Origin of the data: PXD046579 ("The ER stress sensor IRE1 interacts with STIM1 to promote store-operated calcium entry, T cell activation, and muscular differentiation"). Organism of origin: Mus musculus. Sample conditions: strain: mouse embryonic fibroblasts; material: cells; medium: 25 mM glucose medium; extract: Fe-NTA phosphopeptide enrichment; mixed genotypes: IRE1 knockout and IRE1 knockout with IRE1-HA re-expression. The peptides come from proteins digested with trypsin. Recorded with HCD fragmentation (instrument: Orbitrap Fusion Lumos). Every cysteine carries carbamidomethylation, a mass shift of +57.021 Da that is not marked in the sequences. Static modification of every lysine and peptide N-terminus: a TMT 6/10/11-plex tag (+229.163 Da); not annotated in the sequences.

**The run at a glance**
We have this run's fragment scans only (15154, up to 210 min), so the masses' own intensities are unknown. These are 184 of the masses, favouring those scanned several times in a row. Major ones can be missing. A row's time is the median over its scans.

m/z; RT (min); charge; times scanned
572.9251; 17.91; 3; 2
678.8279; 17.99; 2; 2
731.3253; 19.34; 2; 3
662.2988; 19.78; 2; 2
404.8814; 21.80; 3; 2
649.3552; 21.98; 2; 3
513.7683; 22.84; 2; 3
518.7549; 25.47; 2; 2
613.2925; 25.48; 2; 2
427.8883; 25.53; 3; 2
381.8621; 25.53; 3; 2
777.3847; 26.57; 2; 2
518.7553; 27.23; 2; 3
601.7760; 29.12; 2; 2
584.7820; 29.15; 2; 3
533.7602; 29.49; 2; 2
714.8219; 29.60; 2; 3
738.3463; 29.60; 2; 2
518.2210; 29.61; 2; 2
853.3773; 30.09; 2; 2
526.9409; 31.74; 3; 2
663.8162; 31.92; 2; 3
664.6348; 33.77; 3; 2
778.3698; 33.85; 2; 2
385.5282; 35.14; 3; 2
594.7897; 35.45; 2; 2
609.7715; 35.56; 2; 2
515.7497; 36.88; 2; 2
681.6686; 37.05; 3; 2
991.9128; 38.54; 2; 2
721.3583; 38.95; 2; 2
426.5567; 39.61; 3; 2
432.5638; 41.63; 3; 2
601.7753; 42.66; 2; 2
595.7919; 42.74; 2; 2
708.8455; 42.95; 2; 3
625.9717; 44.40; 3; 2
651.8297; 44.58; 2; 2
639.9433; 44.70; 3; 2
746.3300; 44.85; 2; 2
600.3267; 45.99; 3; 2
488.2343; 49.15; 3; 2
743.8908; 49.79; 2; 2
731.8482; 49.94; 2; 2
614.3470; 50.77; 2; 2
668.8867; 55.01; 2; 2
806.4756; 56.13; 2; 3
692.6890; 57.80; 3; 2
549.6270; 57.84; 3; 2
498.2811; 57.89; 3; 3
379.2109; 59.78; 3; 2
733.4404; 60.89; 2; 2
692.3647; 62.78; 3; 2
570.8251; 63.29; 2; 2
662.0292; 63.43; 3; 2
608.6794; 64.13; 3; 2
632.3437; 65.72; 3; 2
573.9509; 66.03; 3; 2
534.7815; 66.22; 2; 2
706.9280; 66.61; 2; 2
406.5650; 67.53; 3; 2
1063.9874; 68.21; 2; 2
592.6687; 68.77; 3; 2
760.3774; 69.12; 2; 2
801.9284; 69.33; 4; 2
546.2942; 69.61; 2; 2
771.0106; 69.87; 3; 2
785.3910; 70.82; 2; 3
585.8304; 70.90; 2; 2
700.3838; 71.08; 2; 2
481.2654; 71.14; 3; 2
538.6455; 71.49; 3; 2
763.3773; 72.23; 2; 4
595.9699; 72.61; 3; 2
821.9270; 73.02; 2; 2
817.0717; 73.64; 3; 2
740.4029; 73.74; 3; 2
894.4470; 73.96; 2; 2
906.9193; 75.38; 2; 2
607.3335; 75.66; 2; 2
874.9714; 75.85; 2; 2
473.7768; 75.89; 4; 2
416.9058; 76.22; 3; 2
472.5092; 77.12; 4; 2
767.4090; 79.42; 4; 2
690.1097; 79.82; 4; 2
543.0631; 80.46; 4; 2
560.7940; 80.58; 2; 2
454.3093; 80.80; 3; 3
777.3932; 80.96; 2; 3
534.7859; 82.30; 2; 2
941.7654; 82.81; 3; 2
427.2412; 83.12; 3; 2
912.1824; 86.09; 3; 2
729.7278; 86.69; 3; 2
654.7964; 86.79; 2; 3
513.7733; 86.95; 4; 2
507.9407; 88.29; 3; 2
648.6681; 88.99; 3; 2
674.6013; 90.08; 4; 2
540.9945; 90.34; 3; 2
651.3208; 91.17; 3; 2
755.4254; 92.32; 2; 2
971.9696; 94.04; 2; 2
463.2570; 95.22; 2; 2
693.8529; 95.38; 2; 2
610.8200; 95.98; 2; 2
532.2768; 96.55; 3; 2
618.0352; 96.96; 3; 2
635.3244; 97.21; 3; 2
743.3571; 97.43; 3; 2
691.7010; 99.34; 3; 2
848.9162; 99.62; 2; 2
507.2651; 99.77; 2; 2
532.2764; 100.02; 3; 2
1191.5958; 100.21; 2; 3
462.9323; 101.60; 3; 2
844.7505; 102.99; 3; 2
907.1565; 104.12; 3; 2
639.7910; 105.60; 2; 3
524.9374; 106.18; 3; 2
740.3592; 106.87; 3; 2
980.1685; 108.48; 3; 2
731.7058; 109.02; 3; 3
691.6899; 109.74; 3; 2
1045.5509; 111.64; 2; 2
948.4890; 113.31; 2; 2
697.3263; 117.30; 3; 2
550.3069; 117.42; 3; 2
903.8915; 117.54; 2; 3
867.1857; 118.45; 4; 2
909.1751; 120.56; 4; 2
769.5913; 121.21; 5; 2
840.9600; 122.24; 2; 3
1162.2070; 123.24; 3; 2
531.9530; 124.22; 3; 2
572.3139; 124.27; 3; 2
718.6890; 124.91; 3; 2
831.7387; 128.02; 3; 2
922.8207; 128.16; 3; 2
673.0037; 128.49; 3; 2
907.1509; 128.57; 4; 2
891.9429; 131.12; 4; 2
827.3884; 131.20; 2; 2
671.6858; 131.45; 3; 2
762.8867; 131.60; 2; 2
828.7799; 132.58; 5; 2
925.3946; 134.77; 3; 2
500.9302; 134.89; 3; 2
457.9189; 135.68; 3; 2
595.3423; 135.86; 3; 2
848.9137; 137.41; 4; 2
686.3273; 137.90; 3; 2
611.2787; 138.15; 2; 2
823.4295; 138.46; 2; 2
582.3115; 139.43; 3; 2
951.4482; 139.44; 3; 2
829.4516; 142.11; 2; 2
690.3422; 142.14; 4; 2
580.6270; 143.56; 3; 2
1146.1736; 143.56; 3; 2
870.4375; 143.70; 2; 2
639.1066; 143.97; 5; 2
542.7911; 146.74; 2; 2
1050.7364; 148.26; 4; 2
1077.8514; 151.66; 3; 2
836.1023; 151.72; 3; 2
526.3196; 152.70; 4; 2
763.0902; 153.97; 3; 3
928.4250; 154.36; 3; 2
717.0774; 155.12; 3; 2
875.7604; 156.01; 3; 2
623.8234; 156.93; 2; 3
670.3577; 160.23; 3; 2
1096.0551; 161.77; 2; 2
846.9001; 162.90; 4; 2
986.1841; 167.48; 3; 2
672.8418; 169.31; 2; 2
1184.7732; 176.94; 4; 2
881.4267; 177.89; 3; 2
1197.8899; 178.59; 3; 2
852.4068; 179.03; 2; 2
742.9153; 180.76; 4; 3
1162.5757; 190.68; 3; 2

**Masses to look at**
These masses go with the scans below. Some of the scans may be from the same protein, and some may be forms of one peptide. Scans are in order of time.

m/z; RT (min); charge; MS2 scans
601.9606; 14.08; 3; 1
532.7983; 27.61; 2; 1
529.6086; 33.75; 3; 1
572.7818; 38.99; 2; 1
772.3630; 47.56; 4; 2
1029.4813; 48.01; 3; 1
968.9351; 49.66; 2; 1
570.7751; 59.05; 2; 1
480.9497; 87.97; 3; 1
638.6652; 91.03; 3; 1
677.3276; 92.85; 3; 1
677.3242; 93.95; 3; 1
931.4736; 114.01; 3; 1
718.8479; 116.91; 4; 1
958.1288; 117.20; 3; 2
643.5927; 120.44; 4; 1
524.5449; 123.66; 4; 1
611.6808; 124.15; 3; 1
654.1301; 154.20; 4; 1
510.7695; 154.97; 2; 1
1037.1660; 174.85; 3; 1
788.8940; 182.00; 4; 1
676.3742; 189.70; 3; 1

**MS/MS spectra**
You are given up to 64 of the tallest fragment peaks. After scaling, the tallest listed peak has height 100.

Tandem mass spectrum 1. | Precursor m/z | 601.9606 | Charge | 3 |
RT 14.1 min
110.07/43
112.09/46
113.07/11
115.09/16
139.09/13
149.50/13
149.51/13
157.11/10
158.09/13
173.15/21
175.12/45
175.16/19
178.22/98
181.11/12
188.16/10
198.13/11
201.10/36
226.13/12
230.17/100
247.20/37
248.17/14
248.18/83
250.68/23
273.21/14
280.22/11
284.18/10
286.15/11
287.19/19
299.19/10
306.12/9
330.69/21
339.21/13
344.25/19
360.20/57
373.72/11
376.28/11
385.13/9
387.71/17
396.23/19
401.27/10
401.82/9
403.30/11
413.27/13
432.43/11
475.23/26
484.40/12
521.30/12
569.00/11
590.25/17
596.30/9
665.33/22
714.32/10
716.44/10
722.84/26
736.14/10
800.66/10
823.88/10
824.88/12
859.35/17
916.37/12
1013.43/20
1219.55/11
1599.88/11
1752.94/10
Labelled peaks:
ion	m/z
y1	175.12
y3	360.20
y4	475.23
y5	590.25
y8	859.35
y9	916.37
y10	1013.43
b1	287.19
b3	521.30
b4²⁺	339.21
b5²⁺	396.23
b11²⁺	665.33
b12²⁺	722.84
y1-H2O	157.11
y1-NH3	158.09
y2-NH3	286.15
b4-NH3²⁺	330.69
b5-NH3²⁺	387.71
internal PGDD	385.13
imm. H	110.07
imm. R-NH3	112.09
tag ion	230.17
Proposed peptide: GPHRNPGPGDDDGQR (99%)

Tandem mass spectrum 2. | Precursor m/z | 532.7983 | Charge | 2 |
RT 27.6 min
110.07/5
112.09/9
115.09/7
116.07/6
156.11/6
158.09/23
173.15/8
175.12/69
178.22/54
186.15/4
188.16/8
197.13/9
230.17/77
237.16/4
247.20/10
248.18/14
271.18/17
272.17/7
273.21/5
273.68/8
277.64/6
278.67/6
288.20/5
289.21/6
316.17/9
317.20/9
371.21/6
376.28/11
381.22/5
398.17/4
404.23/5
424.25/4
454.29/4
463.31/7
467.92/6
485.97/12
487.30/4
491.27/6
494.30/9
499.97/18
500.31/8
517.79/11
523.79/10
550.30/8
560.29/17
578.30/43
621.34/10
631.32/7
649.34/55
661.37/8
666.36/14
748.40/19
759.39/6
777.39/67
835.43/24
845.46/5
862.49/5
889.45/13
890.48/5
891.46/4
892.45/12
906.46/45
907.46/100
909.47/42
Labelled peaks:
ion	m/z
y1	175.12
y2	288.20
y4	487.30
y6	661.37
y7	748.40
b1	317.20
b2	404.23
b3	491.27
b4	578.30
b5	649.34
b6	777.39
b7	890.48
y1-NH3	158.09
y2-NH3	271.18
b4-H2O	560.29
b5-H2O	631.32
b6-H2O	759.39
a1	289.21
a4	550.30
a5	621.34
a7	862.49
parent-H2O²⁺	523.79
imm. R-NH3	112.09
tag ion	230.17
Proposed peptide: SSSSAQLR (99%)

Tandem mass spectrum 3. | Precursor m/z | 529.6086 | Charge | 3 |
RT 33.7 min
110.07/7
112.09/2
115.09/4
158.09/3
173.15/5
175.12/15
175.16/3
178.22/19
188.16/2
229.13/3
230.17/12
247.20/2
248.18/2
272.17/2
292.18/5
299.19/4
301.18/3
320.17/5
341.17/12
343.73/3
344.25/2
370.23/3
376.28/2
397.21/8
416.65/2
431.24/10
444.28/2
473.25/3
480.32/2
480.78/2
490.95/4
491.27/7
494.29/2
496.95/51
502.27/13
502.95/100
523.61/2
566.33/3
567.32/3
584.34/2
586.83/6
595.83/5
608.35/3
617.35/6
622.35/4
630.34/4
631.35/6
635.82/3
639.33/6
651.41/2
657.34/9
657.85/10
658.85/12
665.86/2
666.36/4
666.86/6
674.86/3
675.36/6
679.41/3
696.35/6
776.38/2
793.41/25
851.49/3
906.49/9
Labelled peaks:
ion	m/z
y1	175.12
y5	431.24
y6	502.27
y7	639.33
y7²⁺	320.17
y8	696.35
y9	793.41
y9²⁺	397.21
y10	906.49
y13²⁺	595.83
b4²⁺	341.17
b11²⁺	635.82
y1-NH3	158.09
y2-NH3	229.13
y9-NH3	776.38
b2-H3PO4	370.23
b4-H3PO4²⁺	292.18
b8-H3PO4²⁺	494.29
b11-H3PO4²⁺	586.83
b12-H3PO4²⁺	622.35
parent-H3PO4³⁺	496.95
parent-H2O³⁺	523.61
imm. H	110.07
imm. R-NH3	112.09
tag ion	230.17
Proposed peptide: S[+79.9663]AGRLPGHAGGAAR (99%)

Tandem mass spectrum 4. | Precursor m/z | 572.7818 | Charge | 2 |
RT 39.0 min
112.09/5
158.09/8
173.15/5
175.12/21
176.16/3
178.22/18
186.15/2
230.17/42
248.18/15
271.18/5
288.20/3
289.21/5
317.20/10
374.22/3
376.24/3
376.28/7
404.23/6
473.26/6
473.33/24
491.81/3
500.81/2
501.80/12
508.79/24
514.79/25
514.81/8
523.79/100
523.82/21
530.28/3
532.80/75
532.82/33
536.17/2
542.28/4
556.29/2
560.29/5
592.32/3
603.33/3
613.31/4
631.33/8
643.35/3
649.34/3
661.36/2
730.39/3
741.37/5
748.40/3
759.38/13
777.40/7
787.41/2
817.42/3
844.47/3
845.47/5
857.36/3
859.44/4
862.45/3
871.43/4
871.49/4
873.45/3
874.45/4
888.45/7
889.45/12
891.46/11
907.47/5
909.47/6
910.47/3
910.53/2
Labelled peaks:
ion	m/z
y1	175.12
y2	288.20
b1	317.20
b2	404.23
b6	857.36
y1-NH3	158.09
y2-NH3	271.18
y6-H3PO4	643.35
y7-H3PO4	730.39
b3-H3PO4	473.26
b4-H3PO4	560.29
b5-H3PO4	631.33
b6-H3PO4	759.38
a1	289.21
a2	376.24
parent-H3PO4²⁺	523.79
imm. R-NH3	112.09
tag ion	230.17
Proposed peptide: SSS[+79.9663]SAQLR (50%) or SSSS[+79.9663]AQLR (35%) or SS[+79.9663]SSAQLR (10%)

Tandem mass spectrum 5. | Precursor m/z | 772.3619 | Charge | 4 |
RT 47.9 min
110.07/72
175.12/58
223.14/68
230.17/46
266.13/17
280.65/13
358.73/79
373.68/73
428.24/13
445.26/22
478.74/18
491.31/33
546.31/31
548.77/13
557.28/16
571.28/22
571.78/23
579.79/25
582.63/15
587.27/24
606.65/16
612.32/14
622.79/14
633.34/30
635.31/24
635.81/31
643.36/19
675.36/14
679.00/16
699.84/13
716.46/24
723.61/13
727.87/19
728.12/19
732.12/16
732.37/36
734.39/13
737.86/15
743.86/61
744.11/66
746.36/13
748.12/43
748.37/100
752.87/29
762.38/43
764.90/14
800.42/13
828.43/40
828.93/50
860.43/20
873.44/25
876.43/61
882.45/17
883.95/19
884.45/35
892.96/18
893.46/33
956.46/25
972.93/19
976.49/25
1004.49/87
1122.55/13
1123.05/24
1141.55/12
Labelled peaks:
ion	m/z
y1	175.12
y4	716.46
y4²⁺	358.73
b3	546.31
b4	633.34
b5	762.38
b6	876.43
b7	1004.49
b8	1141.55
b8²⁺	571.28
b9²⁺	635.31
y11-H3PO4²⁺	732.37
y14-H3PO4²⁺	860.43
a5	734.39
a7	976.49
imm. H	110.07
tag ion	230.17
b8²⁺ M+1	571.78
b9²⁺ M+1	635.81
Proposed peptide: STQSENQHQGAQDTSDLM[+15.9949]S[+79.9663]PSKR (50%) or STQSENQHQGAQDT[+79.9663]SDLM[+15.9949]SPSKR (20%) or STQSENQHQGAQDTS[+79.9663]DLM[+15.9949]SPSKR (15%)

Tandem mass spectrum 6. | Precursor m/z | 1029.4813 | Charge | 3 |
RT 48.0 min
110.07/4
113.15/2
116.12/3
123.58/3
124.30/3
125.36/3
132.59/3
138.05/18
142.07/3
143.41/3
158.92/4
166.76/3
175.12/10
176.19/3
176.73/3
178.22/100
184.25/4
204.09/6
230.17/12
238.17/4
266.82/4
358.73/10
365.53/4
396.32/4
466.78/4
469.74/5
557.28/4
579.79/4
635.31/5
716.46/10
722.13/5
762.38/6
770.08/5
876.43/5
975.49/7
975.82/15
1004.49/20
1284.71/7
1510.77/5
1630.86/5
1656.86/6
Labelled peaks:
ion	m/z
y1	175.12
y4	716.46
y4²⁺	358.73
b5	762.38
b6	876.43
b7	1004.49
b9²⁺	635.31
imm. H	110.07
tag ion	230.17
Proposed peptide: STQSENQHQGAQDTSDLM[+15.9949]S[+79.9663]PSKR (70%) or STQSENQHQGAQDTS[+79.9663]DLM[+15.9949]SPSKR (10%) or STQSENQHQGAQDT[+79.9663]SDLM[+15.9949]SPSKR (10%)

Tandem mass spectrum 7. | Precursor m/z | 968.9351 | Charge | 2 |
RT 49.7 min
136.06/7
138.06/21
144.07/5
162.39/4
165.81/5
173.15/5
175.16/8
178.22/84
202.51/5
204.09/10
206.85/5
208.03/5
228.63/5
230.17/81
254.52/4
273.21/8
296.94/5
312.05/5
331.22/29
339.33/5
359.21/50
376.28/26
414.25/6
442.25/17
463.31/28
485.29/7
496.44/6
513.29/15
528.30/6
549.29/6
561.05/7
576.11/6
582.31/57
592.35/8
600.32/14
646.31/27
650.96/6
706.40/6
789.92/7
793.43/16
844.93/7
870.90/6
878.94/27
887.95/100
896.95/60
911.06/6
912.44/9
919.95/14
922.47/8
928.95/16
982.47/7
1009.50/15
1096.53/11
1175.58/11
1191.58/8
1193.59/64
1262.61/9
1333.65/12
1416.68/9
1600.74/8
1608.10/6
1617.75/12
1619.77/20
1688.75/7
Labelled peaks:
ion	m/z
y1	376.28
y2	463.31
y3	592.35
y4	706.40
y5	793.43
y6	922.47
y7	1009.50
y8	1096.53
y9	1193.59
b1	359.21
y9-H2O	1175.58
y10-H3PO4	1262.61
y11-H3PO4	1333.65
b2-CH4SO	442.25
b3-CH4SO	513.29
b4-H3PO4	646.31
a1	331.22
a3	549.29
parent-H3PO4²⁺	919.95
tag ion	230.17
Proposed peptide: EM[+15.9949]AS[+79.9663]PSSESNESK (99%)

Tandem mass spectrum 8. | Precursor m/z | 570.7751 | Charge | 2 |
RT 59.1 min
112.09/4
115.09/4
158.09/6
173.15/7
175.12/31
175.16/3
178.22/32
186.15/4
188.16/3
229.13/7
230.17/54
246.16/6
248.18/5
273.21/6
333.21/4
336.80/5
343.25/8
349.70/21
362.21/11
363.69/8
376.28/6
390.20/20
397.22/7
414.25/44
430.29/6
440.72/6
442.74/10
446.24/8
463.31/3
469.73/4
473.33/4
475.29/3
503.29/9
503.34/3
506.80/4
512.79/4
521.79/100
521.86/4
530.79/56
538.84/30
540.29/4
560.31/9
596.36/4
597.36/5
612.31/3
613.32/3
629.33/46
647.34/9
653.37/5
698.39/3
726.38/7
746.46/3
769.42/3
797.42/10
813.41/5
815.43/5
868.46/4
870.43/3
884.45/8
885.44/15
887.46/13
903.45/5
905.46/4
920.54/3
Labelled peaks:
ion	m/z
y1	175.12
y2	246.16
y4	414.25
b1	390.20
b2	503.29
b3	560.31
y1-NH3	158.09
y2-NH3	229.13
y4-NH3	397.22
y6-H3PO4	540.29
y7-H3PO4	653.37
b4-H3PO4	629.33
b5-H3PO4	726.38
b6-H3PO4	797.42
b7-H3PO4	868.46
a1	362.21
a2	475.29
parent-H3PO4²⁺	521.79
imm. R-NH3	112.09
tag ion	230.17
Proposed peptide: CLGS[+79.9663]PAAR (99%)

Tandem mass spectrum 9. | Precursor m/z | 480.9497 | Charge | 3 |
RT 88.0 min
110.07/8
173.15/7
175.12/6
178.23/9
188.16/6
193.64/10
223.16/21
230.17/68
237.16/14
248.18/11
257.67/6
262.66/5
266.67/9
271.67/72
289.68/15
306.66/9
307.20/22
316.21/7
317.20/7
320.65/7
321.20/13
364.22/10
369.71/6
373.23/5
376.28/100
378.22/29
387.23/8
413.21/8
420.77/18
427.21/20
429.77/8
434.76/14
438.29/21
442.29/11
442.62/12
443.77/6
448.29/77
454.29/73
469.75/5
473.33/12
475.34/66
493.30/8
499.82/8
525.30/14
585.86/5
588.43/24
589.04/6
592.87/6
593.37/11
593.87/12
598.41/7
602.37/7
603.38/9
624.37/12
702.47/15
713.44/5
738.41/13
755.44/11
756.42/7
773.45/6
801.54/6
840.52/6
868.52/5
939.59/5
Labelled peaks:
ion	m/z
y1	376.28
y2	475.34
y3	588.43
y4	702.47
y5	801.54
b1²⁺	193.64
b2²⁺	237.16
b3²⁺	320.65
b5²⁺	427.21
b3-H3PO4²⁺	271.67
b4-H3PO4²⁺	321.20
b5-H3PO4	755.44
b5-H3PO4²⁺	378.22
b6-H3PO4	868.52
b6-H3PO4²⁺	434.76
parent-H3PO4³⁺	448.29
tag ion	230.17
Proposed peptide: RSS[+79.9663]VNLVK (90%) or RS[+79.9663]SVNLVK (5%)

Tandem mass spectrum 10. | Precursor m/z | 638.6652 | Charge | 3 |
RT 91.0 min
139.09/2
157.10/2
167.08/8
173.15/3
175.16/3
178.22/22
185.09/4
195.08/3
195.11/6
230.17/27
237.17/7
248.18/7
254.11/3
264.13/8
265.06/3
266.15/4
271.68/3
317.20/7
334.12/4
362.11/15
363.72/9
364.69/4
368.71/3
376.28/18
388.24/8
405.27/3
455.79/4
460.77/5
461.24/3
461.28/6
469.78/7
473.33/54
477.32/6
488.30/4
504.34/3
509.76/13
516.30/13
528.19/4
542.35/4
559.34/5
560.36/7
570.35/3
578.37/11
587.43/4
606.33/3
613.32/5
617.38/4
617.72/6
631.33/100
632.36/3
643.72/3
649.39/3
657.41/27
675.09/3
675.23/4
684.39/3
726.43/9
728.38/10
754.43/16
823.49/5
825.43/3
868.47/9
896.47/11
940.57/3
Labelled peaks:
ion	m/z
y1	376.28
y2	473.33
y2²⁺	237.17
y3	560.36
y4	657.41
y6²⁺	461.24
y7²⁺	509.76
b1	317.20
b2	388.24
b3	516.30
b4	631.33
b5	728.38
b6	825.43
b7	896.47
y3-H2O	542.35
y3-H2O²⁺	271.68
y5-H3PO4	726.43
y5-H3PO4²⁺	363.72
y6-H3PO4	823.49
y7-H3PO4²⁺	460.77
b4-H2O	613.32
a3	488.30
a7	868.47
internal PS-CO	157.10
internal PS-H2O	167.08
internal PS	185.09
internal PP	195.11
internal PS[+79.9663]	265.06
internal PPA	266.15
internal PPS[+79.9663]	362.11
tag ion	230.17
y7-H3PO4²⁺ M+1	461.28
Proposed peptide: SAQDPPAPPS[+79.9663]PSPK (99%)

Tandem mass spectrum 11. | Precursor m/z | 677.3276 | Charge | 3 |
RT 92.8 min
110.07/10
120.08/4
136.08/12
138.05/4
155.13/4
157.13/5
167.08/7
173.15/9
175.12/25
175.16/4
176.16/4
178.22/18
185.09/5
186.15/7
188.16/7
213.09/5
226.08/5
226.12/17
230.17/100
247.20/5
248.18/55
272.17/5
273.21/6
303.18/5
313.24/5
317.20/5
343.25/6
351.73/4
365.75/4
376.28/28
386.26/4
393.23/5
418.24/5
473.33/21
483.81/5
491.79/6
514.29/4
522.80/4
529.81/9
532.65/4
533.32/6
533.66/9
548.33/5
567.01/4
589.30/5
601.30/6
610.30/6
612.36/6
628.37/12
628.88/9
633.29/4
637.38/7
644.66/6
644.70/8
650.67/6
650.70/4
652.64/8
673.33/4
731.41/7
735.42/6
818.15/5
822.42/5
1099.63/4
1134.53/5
Labelled peaks:
ion	m/z
y1	175.12
y4	418.24
y7	731.41
y10	1134.53
b8-H3PO4²⁺	601.30
parent-H3PO4³⁺	644.66
tag ion	230.17
Proposed peptide: TRS[+79.9663]LECQDALETAAR (30%) or T[+79.9663]RSLECQDALETAAR (25%)

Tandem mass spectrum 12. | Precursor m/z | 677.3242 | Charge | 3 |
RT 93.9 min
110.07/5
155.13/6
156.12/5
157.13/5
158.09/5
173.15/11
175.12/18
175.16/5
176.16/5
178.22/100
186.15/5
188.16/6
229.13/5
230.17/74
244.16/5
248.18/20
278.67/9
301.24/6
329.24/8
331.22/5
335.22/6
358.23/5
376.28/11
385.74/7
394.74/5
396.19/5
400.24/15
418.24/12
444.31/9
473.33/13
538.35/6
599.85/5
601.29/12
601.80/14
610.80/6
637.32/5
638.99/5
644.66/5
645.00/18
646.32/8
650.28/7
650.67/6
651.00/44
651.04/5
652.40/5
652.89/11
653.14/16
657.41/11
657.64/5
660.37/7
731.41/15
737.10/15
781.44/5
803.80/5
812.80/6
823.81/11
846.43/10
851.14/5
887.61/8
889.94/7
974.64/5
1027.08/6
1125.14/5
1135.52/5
Labelled peaks:
ion	m/z
y1	175.12
y4	418.24
y6	660.37
y7	731.41
y8	846.43
b1	331.22
b2²⁺	244.16
b8²⁺	650.28
y1-NH3	158.09
y2-NH3	229.13
b3-H3PO4²⁺	278.67
b4-H3PO4²⁺	335.22
b8-H3PO4²⁺	601.29
parent-H3PO4³⁺	644.66
tag ion	230.17
b8-H3PO4²⁺ M+1	601.80
Proposed peptide: TRS[+79.9663]LECQDALETAAR (98%)

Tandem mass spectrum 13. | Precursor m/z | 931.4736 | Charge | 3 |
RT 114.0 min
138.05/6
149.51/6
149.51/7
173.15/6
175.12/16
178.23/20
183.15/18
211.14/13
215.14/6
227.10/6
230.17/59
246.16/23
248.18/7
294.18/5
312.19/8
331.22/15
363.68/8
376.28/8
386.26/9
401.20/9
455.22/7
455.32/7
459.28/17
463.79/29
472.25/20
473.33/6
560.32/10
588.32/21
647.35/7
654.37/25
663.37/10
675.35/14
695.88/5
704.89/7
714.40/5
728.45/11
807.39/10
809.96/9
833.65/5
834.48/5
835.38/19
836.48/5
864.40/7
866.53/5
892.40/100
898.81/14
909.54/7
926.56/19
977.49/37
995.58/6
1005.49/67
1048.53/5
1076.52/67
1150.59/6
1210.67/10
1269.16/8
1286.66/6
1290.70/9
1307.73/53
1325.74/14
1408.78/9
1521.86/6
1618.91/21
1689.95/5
Labelled peaks:
ion	m/z
y1	175.12
y2	246.16
y4	472.25
y6	926.56
y6²⁺	463.79
b1	331.22
b2	459.28
b3	588.32
b4	675.35
b5	835.38
b6	892.40
b7	1005.49
b8	1076.52
b10	1286.66
y4-NH3	455.22
y6-NH3	909.54
y7-H3PO4	995.58
y9-H3PO4	1210.67
y10-H3PO4	1307.73
y10-H3PO4²⁺	654.37
y11-H3PO4	1408.78
y11-H3PO4²⁺	704.89
y12-H3PO4	1521.86
y13-H3PO4	1618.91
y13-H3PO4²⁺	809.96
y14-H3PO4	1689.95
a3	560.32
a4	647.35
a5	807.39
a6	864.40
a7	977.49
a8	1048.53
parent-H3PO4³⁺	898.81
internal PL-CO	183.15
internal PL	211.14
internal LT	215.14
internal PE	227.10
internal PLT-H2O	294.18
internal PLT	312.19
internal PK	455.32
tag ion	230.17
Proposed peptide: TQESCGIAPLTPSQS[+79.9663]PKPEAR (95%)

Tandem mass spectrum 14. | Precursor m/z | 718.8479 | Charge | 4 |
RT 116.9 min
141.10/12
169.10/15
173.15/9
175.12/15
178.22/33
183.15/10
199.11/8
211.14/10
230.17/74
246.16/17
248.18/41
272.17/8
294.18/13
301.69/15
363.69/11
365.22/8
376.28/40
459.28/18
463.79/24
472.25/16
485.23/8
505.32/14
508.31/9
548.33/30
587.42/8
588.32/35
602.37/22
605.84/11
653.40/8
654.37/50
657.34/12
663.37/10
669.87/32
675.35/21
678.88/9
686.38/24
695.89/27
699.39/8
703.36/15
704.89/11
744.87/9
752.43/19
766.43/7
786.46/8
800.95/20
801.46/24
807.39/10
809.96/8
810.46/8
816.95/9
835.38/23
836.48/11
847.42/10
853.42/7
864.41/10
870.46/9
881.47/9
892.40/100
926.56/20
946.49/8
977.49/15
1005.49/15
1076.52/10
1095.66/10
Relative to scan 13, the neutral mass is about 79.96 Da heavier. Shared peaks include scan 13's b6, b7, b8, y1, y2, y4, y6 and y6²⁺.
Labelled peaks:
ion	m/z
y1	175.12
y2	246.16
y4	472.25
y6	926.56
y6²⁺	463.79
y10²⁺	703.36
b2	459.28
b3	588.32
b4	675.35
b5	835.38
b6	892.40
b7	1005.49
b8	1076.52
y9-H3PO4²⁺	605.84
y10-H3PO4²⁺	654.37
y11-H3PO4²⁺	744.87
b4-H2O	657.34
a5	807.39
a6	864.41
a7	977.49
tag ion	230.17
Proposed peptide: TQESCGIAPLT[+79.9663]PSQS[+79.9663]PKPEAR (80%) or TQESCGIAPLT[+79.9663]PS[+79.9663]QSPKPEAR (20%)

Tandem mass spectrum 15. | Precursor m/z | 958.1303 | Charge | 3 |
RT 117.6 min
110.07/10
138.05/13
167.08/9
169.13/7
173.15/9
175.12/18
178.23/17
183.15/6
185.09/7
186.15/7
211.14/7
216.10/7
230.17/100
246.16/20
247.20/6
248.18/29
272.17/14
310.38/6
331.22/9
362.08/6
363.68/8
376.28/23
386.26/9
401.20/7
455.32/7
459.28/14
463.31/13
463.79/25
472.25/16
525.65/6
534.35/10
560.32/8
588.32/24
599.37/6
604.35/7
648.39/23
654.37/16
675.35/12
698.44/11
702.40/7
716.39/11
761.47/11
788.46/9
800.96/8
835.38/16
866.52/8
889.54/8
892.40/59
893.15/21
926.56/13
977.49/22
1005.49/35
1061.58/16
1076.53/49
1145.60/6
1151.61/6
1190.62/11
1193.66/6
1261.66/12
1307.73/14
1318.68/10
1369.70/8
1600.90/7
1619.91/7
Compared with scan 13, this peptide measures about 79.97 Da heavier. Recurring here: scan 13's b6, b7, b8, y1, y2, y4, y6 and y6²⁺.
Labelled peaks:
ion	m/z
y1	175.12
y2	246.16
y4	472.25
y6	926.56
y6²⁺	463.79
b1	331.22
b2	459.28
b3	588.32
b4	675.35
b5	835.38
b6	892.40
b7	1005.49
b8	1076.53
y10-H3PO4	1307.73
y10-H3PO4²⁺	654.37
b11-H3PO4	1369.70
a3	560.32
a7	977.49
tag ion	230.17
Proposed peptide: TQESCGIAPLT[+79.9663]PSQS[+79.9663]PKPEAR (80%) or TQESCGIAPLT[+79.9663]PS[+79.9663]QSPKPEAR (15%)

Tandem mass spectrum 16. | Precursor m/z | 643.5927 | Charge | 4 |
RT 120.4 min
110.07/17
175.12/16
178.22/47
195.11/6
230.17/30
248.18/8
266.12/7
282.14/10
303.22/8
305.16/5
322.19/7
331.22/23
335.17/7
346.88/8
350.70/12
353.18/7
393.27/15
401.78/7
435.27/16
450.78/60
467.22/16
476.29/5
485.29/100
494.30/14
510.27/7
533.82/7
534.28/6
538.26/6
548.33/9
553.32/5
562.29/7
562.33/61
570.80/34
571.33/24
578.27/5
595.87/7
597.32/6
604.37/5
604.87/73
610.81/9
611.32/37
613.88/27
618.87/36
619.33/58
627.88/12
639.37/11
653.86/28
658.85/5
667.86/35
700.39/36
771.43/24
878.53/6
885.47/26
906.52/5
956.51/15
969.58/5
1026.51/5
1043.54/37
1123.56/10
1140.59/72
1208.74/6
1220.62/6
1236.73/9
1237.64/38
Labelled peaks:
ion	m/z
y1	175.12
y2	322.19
y3	435.27
y5	700.39
y5²⁺	350.70
y6	771.43
y7	885.47
y8	956.51
y9	1043.54
y10	1140.59
y10²⁺	570.80
y11	1237.64
y11²⁺	619.33
b1	331.22
b3²⁺	393.27
b4²⁺	450.78
b5²⁺	534.28
b7²⁺	611.32
b8²⁺	667.86
y2-NH3	305.16
y9-NH3	1026.51
y10-NH3	1123.56
y10-NH3²⁺	562.29
y11-NH3	1220.62
y11-NH3²⁺	610.81
b5-H3PO4	969.58
b5-H3PO4²⁺	485.29
b6-H3PO4²⁺	533.82
b7-H3PO4²⁺	562.33
b8-H3PO4	1236.73
b8-H3PO4²⁺	618.87
b8-H2O²⁺	658.85
a1	303.22
internal PP	195.11
internal HQ	266.12
internal PPS	282.14
internal PPSA	353.18
internal PPSAN	467.22
internal PPSANA	538.26
internal PSANAH	578.27
imm. H	110.07
tag ion	230.17
Proposed peptide: TPKDS[+79.9663]PGIPPSANAHQLFR (99%)

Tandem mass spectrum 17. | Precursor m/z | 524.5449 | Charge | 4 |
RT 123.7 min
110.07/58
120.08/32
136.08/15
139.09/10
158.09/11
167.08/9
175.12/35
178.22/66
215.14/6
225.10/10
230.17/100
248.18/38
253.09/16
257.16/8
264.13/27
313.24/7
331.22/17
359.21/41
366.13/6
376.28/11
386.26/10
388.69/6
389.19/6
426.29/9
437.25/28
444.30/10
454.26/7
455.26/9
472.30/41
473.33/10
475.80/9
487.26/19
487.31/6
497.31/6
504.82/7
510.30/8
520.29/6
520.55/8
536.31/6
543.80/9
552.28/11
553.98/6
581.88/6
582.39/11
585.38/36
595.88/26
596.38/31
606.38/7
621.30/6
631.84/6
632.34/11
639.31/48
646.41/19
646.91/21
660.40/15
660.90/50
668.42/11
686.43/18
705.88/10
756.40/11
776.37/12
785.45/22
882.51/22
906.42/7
Labelled peaks:
ion	m/z
y1	175.12
y3	437.25
y4	552.28
y5	639.31
y6	776.37
y6²⁺	388.69
y8²⁺	631.84
b1	359.21
b2	472.30
b3	585.38
b4	686.43
b6²⁺	595.88
b7²⁺	660.40
y1-NH3	158.09
y2-NH3	257.16
y5-H2O	621.30
b4-H2O	668.42
a1	331.22
a2	444.30
parent-NH3⁴⁺	520.29
internal LT	215.14
internal HS	225.10
internal SDY	366.13
internal KE	487.31
internal TFK	606.38
imm. H	110.07
imm. F	120.08
imm. Y	136.08
tag ion	230.17
parent-NH3⁴⁺ M+1	520.55
b6²⁺ M+1	596.38
Proposed peptide: EILTFKEHSDYVR (99%)

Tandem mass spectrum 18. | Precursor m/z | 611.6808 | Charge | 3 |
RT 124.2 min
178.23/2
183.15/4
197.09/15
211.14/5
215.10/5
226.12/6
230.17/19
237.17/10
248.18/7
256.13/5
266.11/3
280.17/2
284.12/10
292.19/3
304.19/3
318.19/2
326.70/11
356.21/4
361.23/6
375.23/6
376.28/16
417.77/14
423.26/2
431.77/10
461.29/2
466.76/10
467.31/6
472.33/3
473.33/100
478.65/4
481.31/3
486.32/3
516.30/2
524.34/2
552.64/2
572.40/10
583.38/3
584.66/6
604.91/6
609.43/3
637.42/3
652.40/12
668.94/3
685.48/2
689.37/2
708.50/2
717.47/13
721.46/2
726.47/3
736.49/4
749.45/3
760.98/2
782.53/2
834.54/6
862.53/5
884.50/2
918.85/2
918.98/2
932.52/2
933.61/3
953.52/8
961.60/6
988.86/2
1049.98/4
Labelled peaks:
ion	m/z
y1	376.28
b4	652.40
b4²⁺	326.70
b5	749.45
b5²⁺	375.23
b6	862.53
b6²⁺	431.77
a5	721.46
a6	834.54
tag ion	230.17
Proposed peptide: HAITPISVS[+79.9663]LEK (55%) or HAITPIS[+79.9663]VSLEK (30%)

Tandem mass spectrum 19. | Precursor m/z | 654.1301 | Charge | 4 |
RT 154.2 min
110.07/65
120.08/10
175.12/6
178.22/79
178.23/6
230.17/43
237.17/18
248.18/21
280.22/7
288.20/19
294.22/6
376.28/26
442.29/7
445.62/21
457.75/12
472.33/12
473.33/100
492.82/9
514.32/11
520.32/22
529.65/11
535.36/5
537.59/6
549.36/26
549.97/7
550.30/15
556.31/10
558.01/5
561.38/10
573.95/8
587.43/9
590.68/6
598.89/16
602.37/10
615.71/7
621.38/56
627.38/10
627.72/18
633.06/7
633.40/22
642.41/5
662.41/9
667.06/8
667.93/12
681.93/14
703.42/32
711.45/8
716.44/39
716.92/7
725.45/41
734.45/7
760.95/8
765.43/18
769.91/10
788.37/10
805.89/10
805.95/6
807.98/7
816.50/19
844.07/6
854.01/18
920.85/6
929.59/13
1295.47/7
Labelled peaks:
ion	m/z
y1	376.28
y2	473.33
y2²⁺	237.17
y3	602.37
y4	703.42
y5	816.50
y6	929.59
b1	587.43
b1²⁺	294.22
b4²⁺	442.29
b5²⁺	492.82
b6²⁺	549.36
b7²⁺	598.89
b8-H3PO4²⁺	633.40
b9-H3PO4²⁺	681.93
b10-H3PO4²⁺	725.45
b10-H2O²⁺	765.43
imm. H	110.07
tag ion	230.17
Proposed peptide: KPAQTLVS[+79.9663]PSHLLTEPK (95%)

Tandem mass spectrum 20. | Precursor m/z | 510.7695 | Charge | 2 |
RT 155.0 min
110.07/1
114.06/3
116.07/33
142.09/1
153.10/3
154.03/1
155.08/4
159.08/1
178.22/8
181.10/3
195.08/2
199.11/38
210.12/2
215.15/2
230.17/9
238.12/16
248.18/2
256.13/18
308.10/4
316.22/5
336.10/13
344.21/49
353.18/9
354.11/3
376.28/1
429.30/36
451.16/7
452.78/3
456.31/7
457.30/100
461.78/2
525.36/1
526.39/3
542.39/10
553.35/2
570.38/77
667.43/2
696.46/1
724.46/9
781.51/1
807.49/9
Labelled peaks:
ion	m/z
y1	116.07
y3	354.11
y4	451.16
b1	344.21
b2	457.30
b3	570.38
b4	667.43
b5	724.46
y2-H3PO4	199.11
y3-H3PO4	256.13
y3-H2O	336.10
y4-H3PO4	353.18
b3-NH3	553.35
b6-H3PO4	807.49
a1	316.22
a2	429.30
a3	542.39
a5	696.46
parent-H3PO4²⁺	461.78
internal PG	155.08
tag ion	230.17
Proposed peptide: NILPGT[+79.9663]P (99%)

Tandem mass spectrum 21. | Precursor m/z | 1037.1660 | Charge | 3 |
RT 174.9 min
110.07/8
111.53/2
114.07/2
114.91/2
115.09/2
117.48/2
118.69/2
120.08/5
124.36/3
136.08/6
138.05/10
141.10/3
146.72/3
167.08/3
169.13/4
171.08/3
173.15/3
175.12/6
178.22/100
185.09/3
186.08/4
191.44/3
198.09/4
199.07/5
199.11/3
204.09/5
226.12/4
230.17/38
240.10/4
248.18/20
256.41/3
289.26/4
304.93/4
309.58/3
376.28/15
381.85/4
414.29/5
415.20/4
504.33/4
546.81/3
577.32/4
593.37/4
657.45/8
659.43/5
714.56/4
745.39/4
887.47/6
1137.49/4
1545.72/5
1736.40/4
Labelled peaks:
ion	m/z
y1	376.28
y4	657.45
b2	414.29
b5	745.39
b7	887.47
tag ion	230.17
Proposed peptide: LASEDAALVDDDEESDT[+79.9663]PAQAPLAK (45%) or LASEDAALVDDDEES[+79.9663]DTPAQAPLAK (15%)

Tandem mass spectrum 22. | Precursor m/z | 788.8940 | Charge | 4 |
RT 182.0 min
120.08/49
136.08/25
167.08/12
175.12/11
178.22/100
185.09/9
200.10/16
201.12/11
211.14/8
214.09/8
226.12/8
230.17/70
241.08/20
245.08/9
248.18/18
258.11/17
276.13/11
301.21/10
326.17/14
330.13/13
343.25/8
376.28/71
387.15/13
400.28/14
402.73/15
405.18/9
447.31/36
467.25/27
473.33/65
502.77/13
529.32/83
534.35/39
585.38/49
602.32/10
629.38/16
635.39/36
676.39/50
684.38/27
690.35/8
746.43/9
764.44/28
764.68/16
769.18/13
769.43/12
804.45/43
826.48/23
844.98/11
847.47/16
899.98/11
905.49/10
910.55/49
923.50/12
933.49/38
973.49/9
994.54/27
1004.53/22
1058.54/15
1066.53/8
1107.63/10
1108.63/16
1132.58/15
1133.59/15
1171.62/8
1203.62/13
Labelled peaks:
ion	m/z
y1	376.28
y2	447.31
y3	534.35
y4	635.39
y5	764.44
y7	1058.54
y8	1171.62
b1	301.21
b2	400.28
b3	529.32
b4	676.39
b5	804.45
b6	933.49
b7	1004.53
b8	1132.58
b9	1203.62
y5-H2O	746.43
y6-CH4SO	847.47
y7-CH4SO	994.54
y8-CH4SO	1107.63
a6	905.49
internal AQ	200.10
internal SL	201.12
internal QE	258.11
internal FQ	276.13
internal EFQ	405.18
imm. F	120.08
imm. Y	136.08
tag ion	230.17
b8 M+1	1133.59
Proposed peptide: AVEFQEAQAYADDNSLLFM[+15.9949]ETSAK (99%)

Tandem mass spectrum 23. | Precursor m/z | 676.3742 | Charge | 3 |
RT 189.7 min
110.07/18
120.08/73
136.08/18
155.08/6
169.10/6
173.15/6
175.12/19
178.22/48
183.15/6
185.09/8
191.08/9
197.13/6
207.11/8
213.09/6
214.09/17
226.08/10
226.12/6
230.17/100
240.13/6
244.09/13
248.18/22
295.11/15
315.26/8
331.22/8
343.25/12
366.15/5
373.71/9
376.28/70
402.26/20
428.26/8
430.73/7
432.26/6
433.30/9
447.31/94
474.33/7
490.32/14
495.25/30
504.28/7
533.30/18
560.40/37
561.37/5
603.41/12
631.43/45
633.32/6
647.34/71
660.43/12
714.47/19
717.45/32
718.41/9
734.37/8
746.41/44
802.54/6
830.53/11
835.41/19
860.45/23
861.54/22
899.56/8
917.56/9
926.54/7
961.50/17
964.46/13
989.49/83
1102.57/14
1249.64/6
Labelled peaks:
ion	m/z
y1	376.28
y2	447.31
y3	560.40
y4	631.43
b1	331.22
b2	402.26
b3	533.30
b4	647.34
b5	746.41
b6	860.45
b7	989.49
b8	1102.57
b9	1249.64
y5-CH4SO	714.47
y6-CH4SO	861.54
a5	718.41
a7	961.50
internal NE-H2O	226.08
internal NE	244.09
internal FM[+15.9949]	295.11
internal FM[+15.9949]A	366.15
imm. F	120.08
tag ion	230.17
Proposed peptide: TAMNVNEIFM[+15.9949]AIAK (99%)

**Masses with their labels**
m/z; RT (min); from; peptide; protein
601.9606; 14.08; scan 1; GPHRNPGPGDDDGQR; Cdkn2a
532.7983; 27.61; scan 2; SSSSAQLR; Cdkn2a
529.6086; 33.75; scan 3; S[+79.9663]AGRLPGHAGGAAR; Cdkn2a
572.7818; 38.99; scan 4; SSS[+79.9663]SAQLR (site uncertain); Cdkn2a
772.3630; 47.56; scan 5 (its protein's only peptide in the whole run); STQSENQHQGAQDTSDLM[+15.9949]S[+79.9663]PSKR (site uncertain); Ints10 (rests on one peptide)
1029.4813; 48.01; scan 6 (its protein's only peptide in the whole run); STQSENQHQGAQDTSDLM[+15.9949]S[+79.9663]PSKR (site uncertain); Ints10 (rests on one peptide)
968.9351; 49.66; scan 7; EM[+15.9949]AS[+79.9663]PSSESNESK; Sec23ip
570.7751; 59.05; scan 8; CLGS[+79.9663]PAAR; Cdkn2a
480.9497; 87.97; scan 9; RSS[+79.9663]VNLVK (site uncertain); Hspa12b
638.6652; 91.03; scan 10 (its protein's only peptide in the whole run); SAQDPPAPPS[+79.9663]PSPK; Rest (rests on one peptide)
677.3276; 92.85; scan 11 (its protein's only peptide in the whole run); TRS[+79.9663]LECQDALETAAR (only a guess); Abcc5, if the peptide is right (rests on one peptide)
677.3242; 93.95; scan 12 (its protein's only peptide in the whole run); TRS[+79.9663]LECQDALETAAR; Abcc5 (rests on one peptide)
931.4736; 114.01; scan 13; TQESCGIAPLTPSQS[+79.9663]PKPEAR; Hspa12b
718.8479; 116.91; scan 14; TQESCGIAPLT[+79.9663]PSQS[+79.9663]PKPEAR (site uncertain); Hspa12b
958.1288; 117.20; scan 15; TQESCGIAPLT[+79.9663]PSQS[+79.9663]PKPEAR (site uncertain); Hspa12b
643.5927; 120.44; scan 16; TPKDS[+79.9663]PGIPPSANAHQLFR; Rps6ka3
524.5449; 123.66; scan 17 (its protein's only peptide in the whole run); EILTFKEHSDYVR; Utp15 (rests on one peptide)
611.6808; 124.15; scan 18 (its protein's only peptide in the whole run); HAITPISVS[+79.9663]LEK (site uncertain); Muc16 (rests on one peptide)
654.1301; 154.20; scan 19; KPAQTLVS[+79.9663]PSHLLTEPK; Cc2d1b
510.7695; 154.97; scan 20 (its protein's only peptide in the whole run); NILPGT[+79.9663]P; Parp10 (rests on one peptide)
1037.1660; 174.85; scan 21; LASEDAALVDDDEESDT[+79.9663]PAQAPLAK (only a guess); Cc2d1b, if the peptide is right
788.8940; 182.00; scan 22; AVEFQEAQAYADDNSLLFM[+15.9949]ETSAK; Rab5c
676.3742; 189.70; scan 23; TAMNVNEIFM[+15.9949]AIAK; Rab5c

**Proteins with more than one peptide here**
- Scans 1, 2, 3, 4 and 8: 4 peptides of Tumor suppressor ARF (Cdkn2a, Q64364). These scans cover residues 56-70, 73-80, 99-112 and 122-129 of its 169 residues.
- Scans 9, 13, 14 and 15: 2 peptides of Heat shock 70 kDa protein 12B (Hspa12b, Q9CZJ2). These scans cover residues 32-52 and 432-439 of its 685 residues.
- Scans 22 and 23: 2 peptides of Ras-related protein Rab-5C (Rab5c, P35278). These scans cover residues 143-180 of its 216 residues.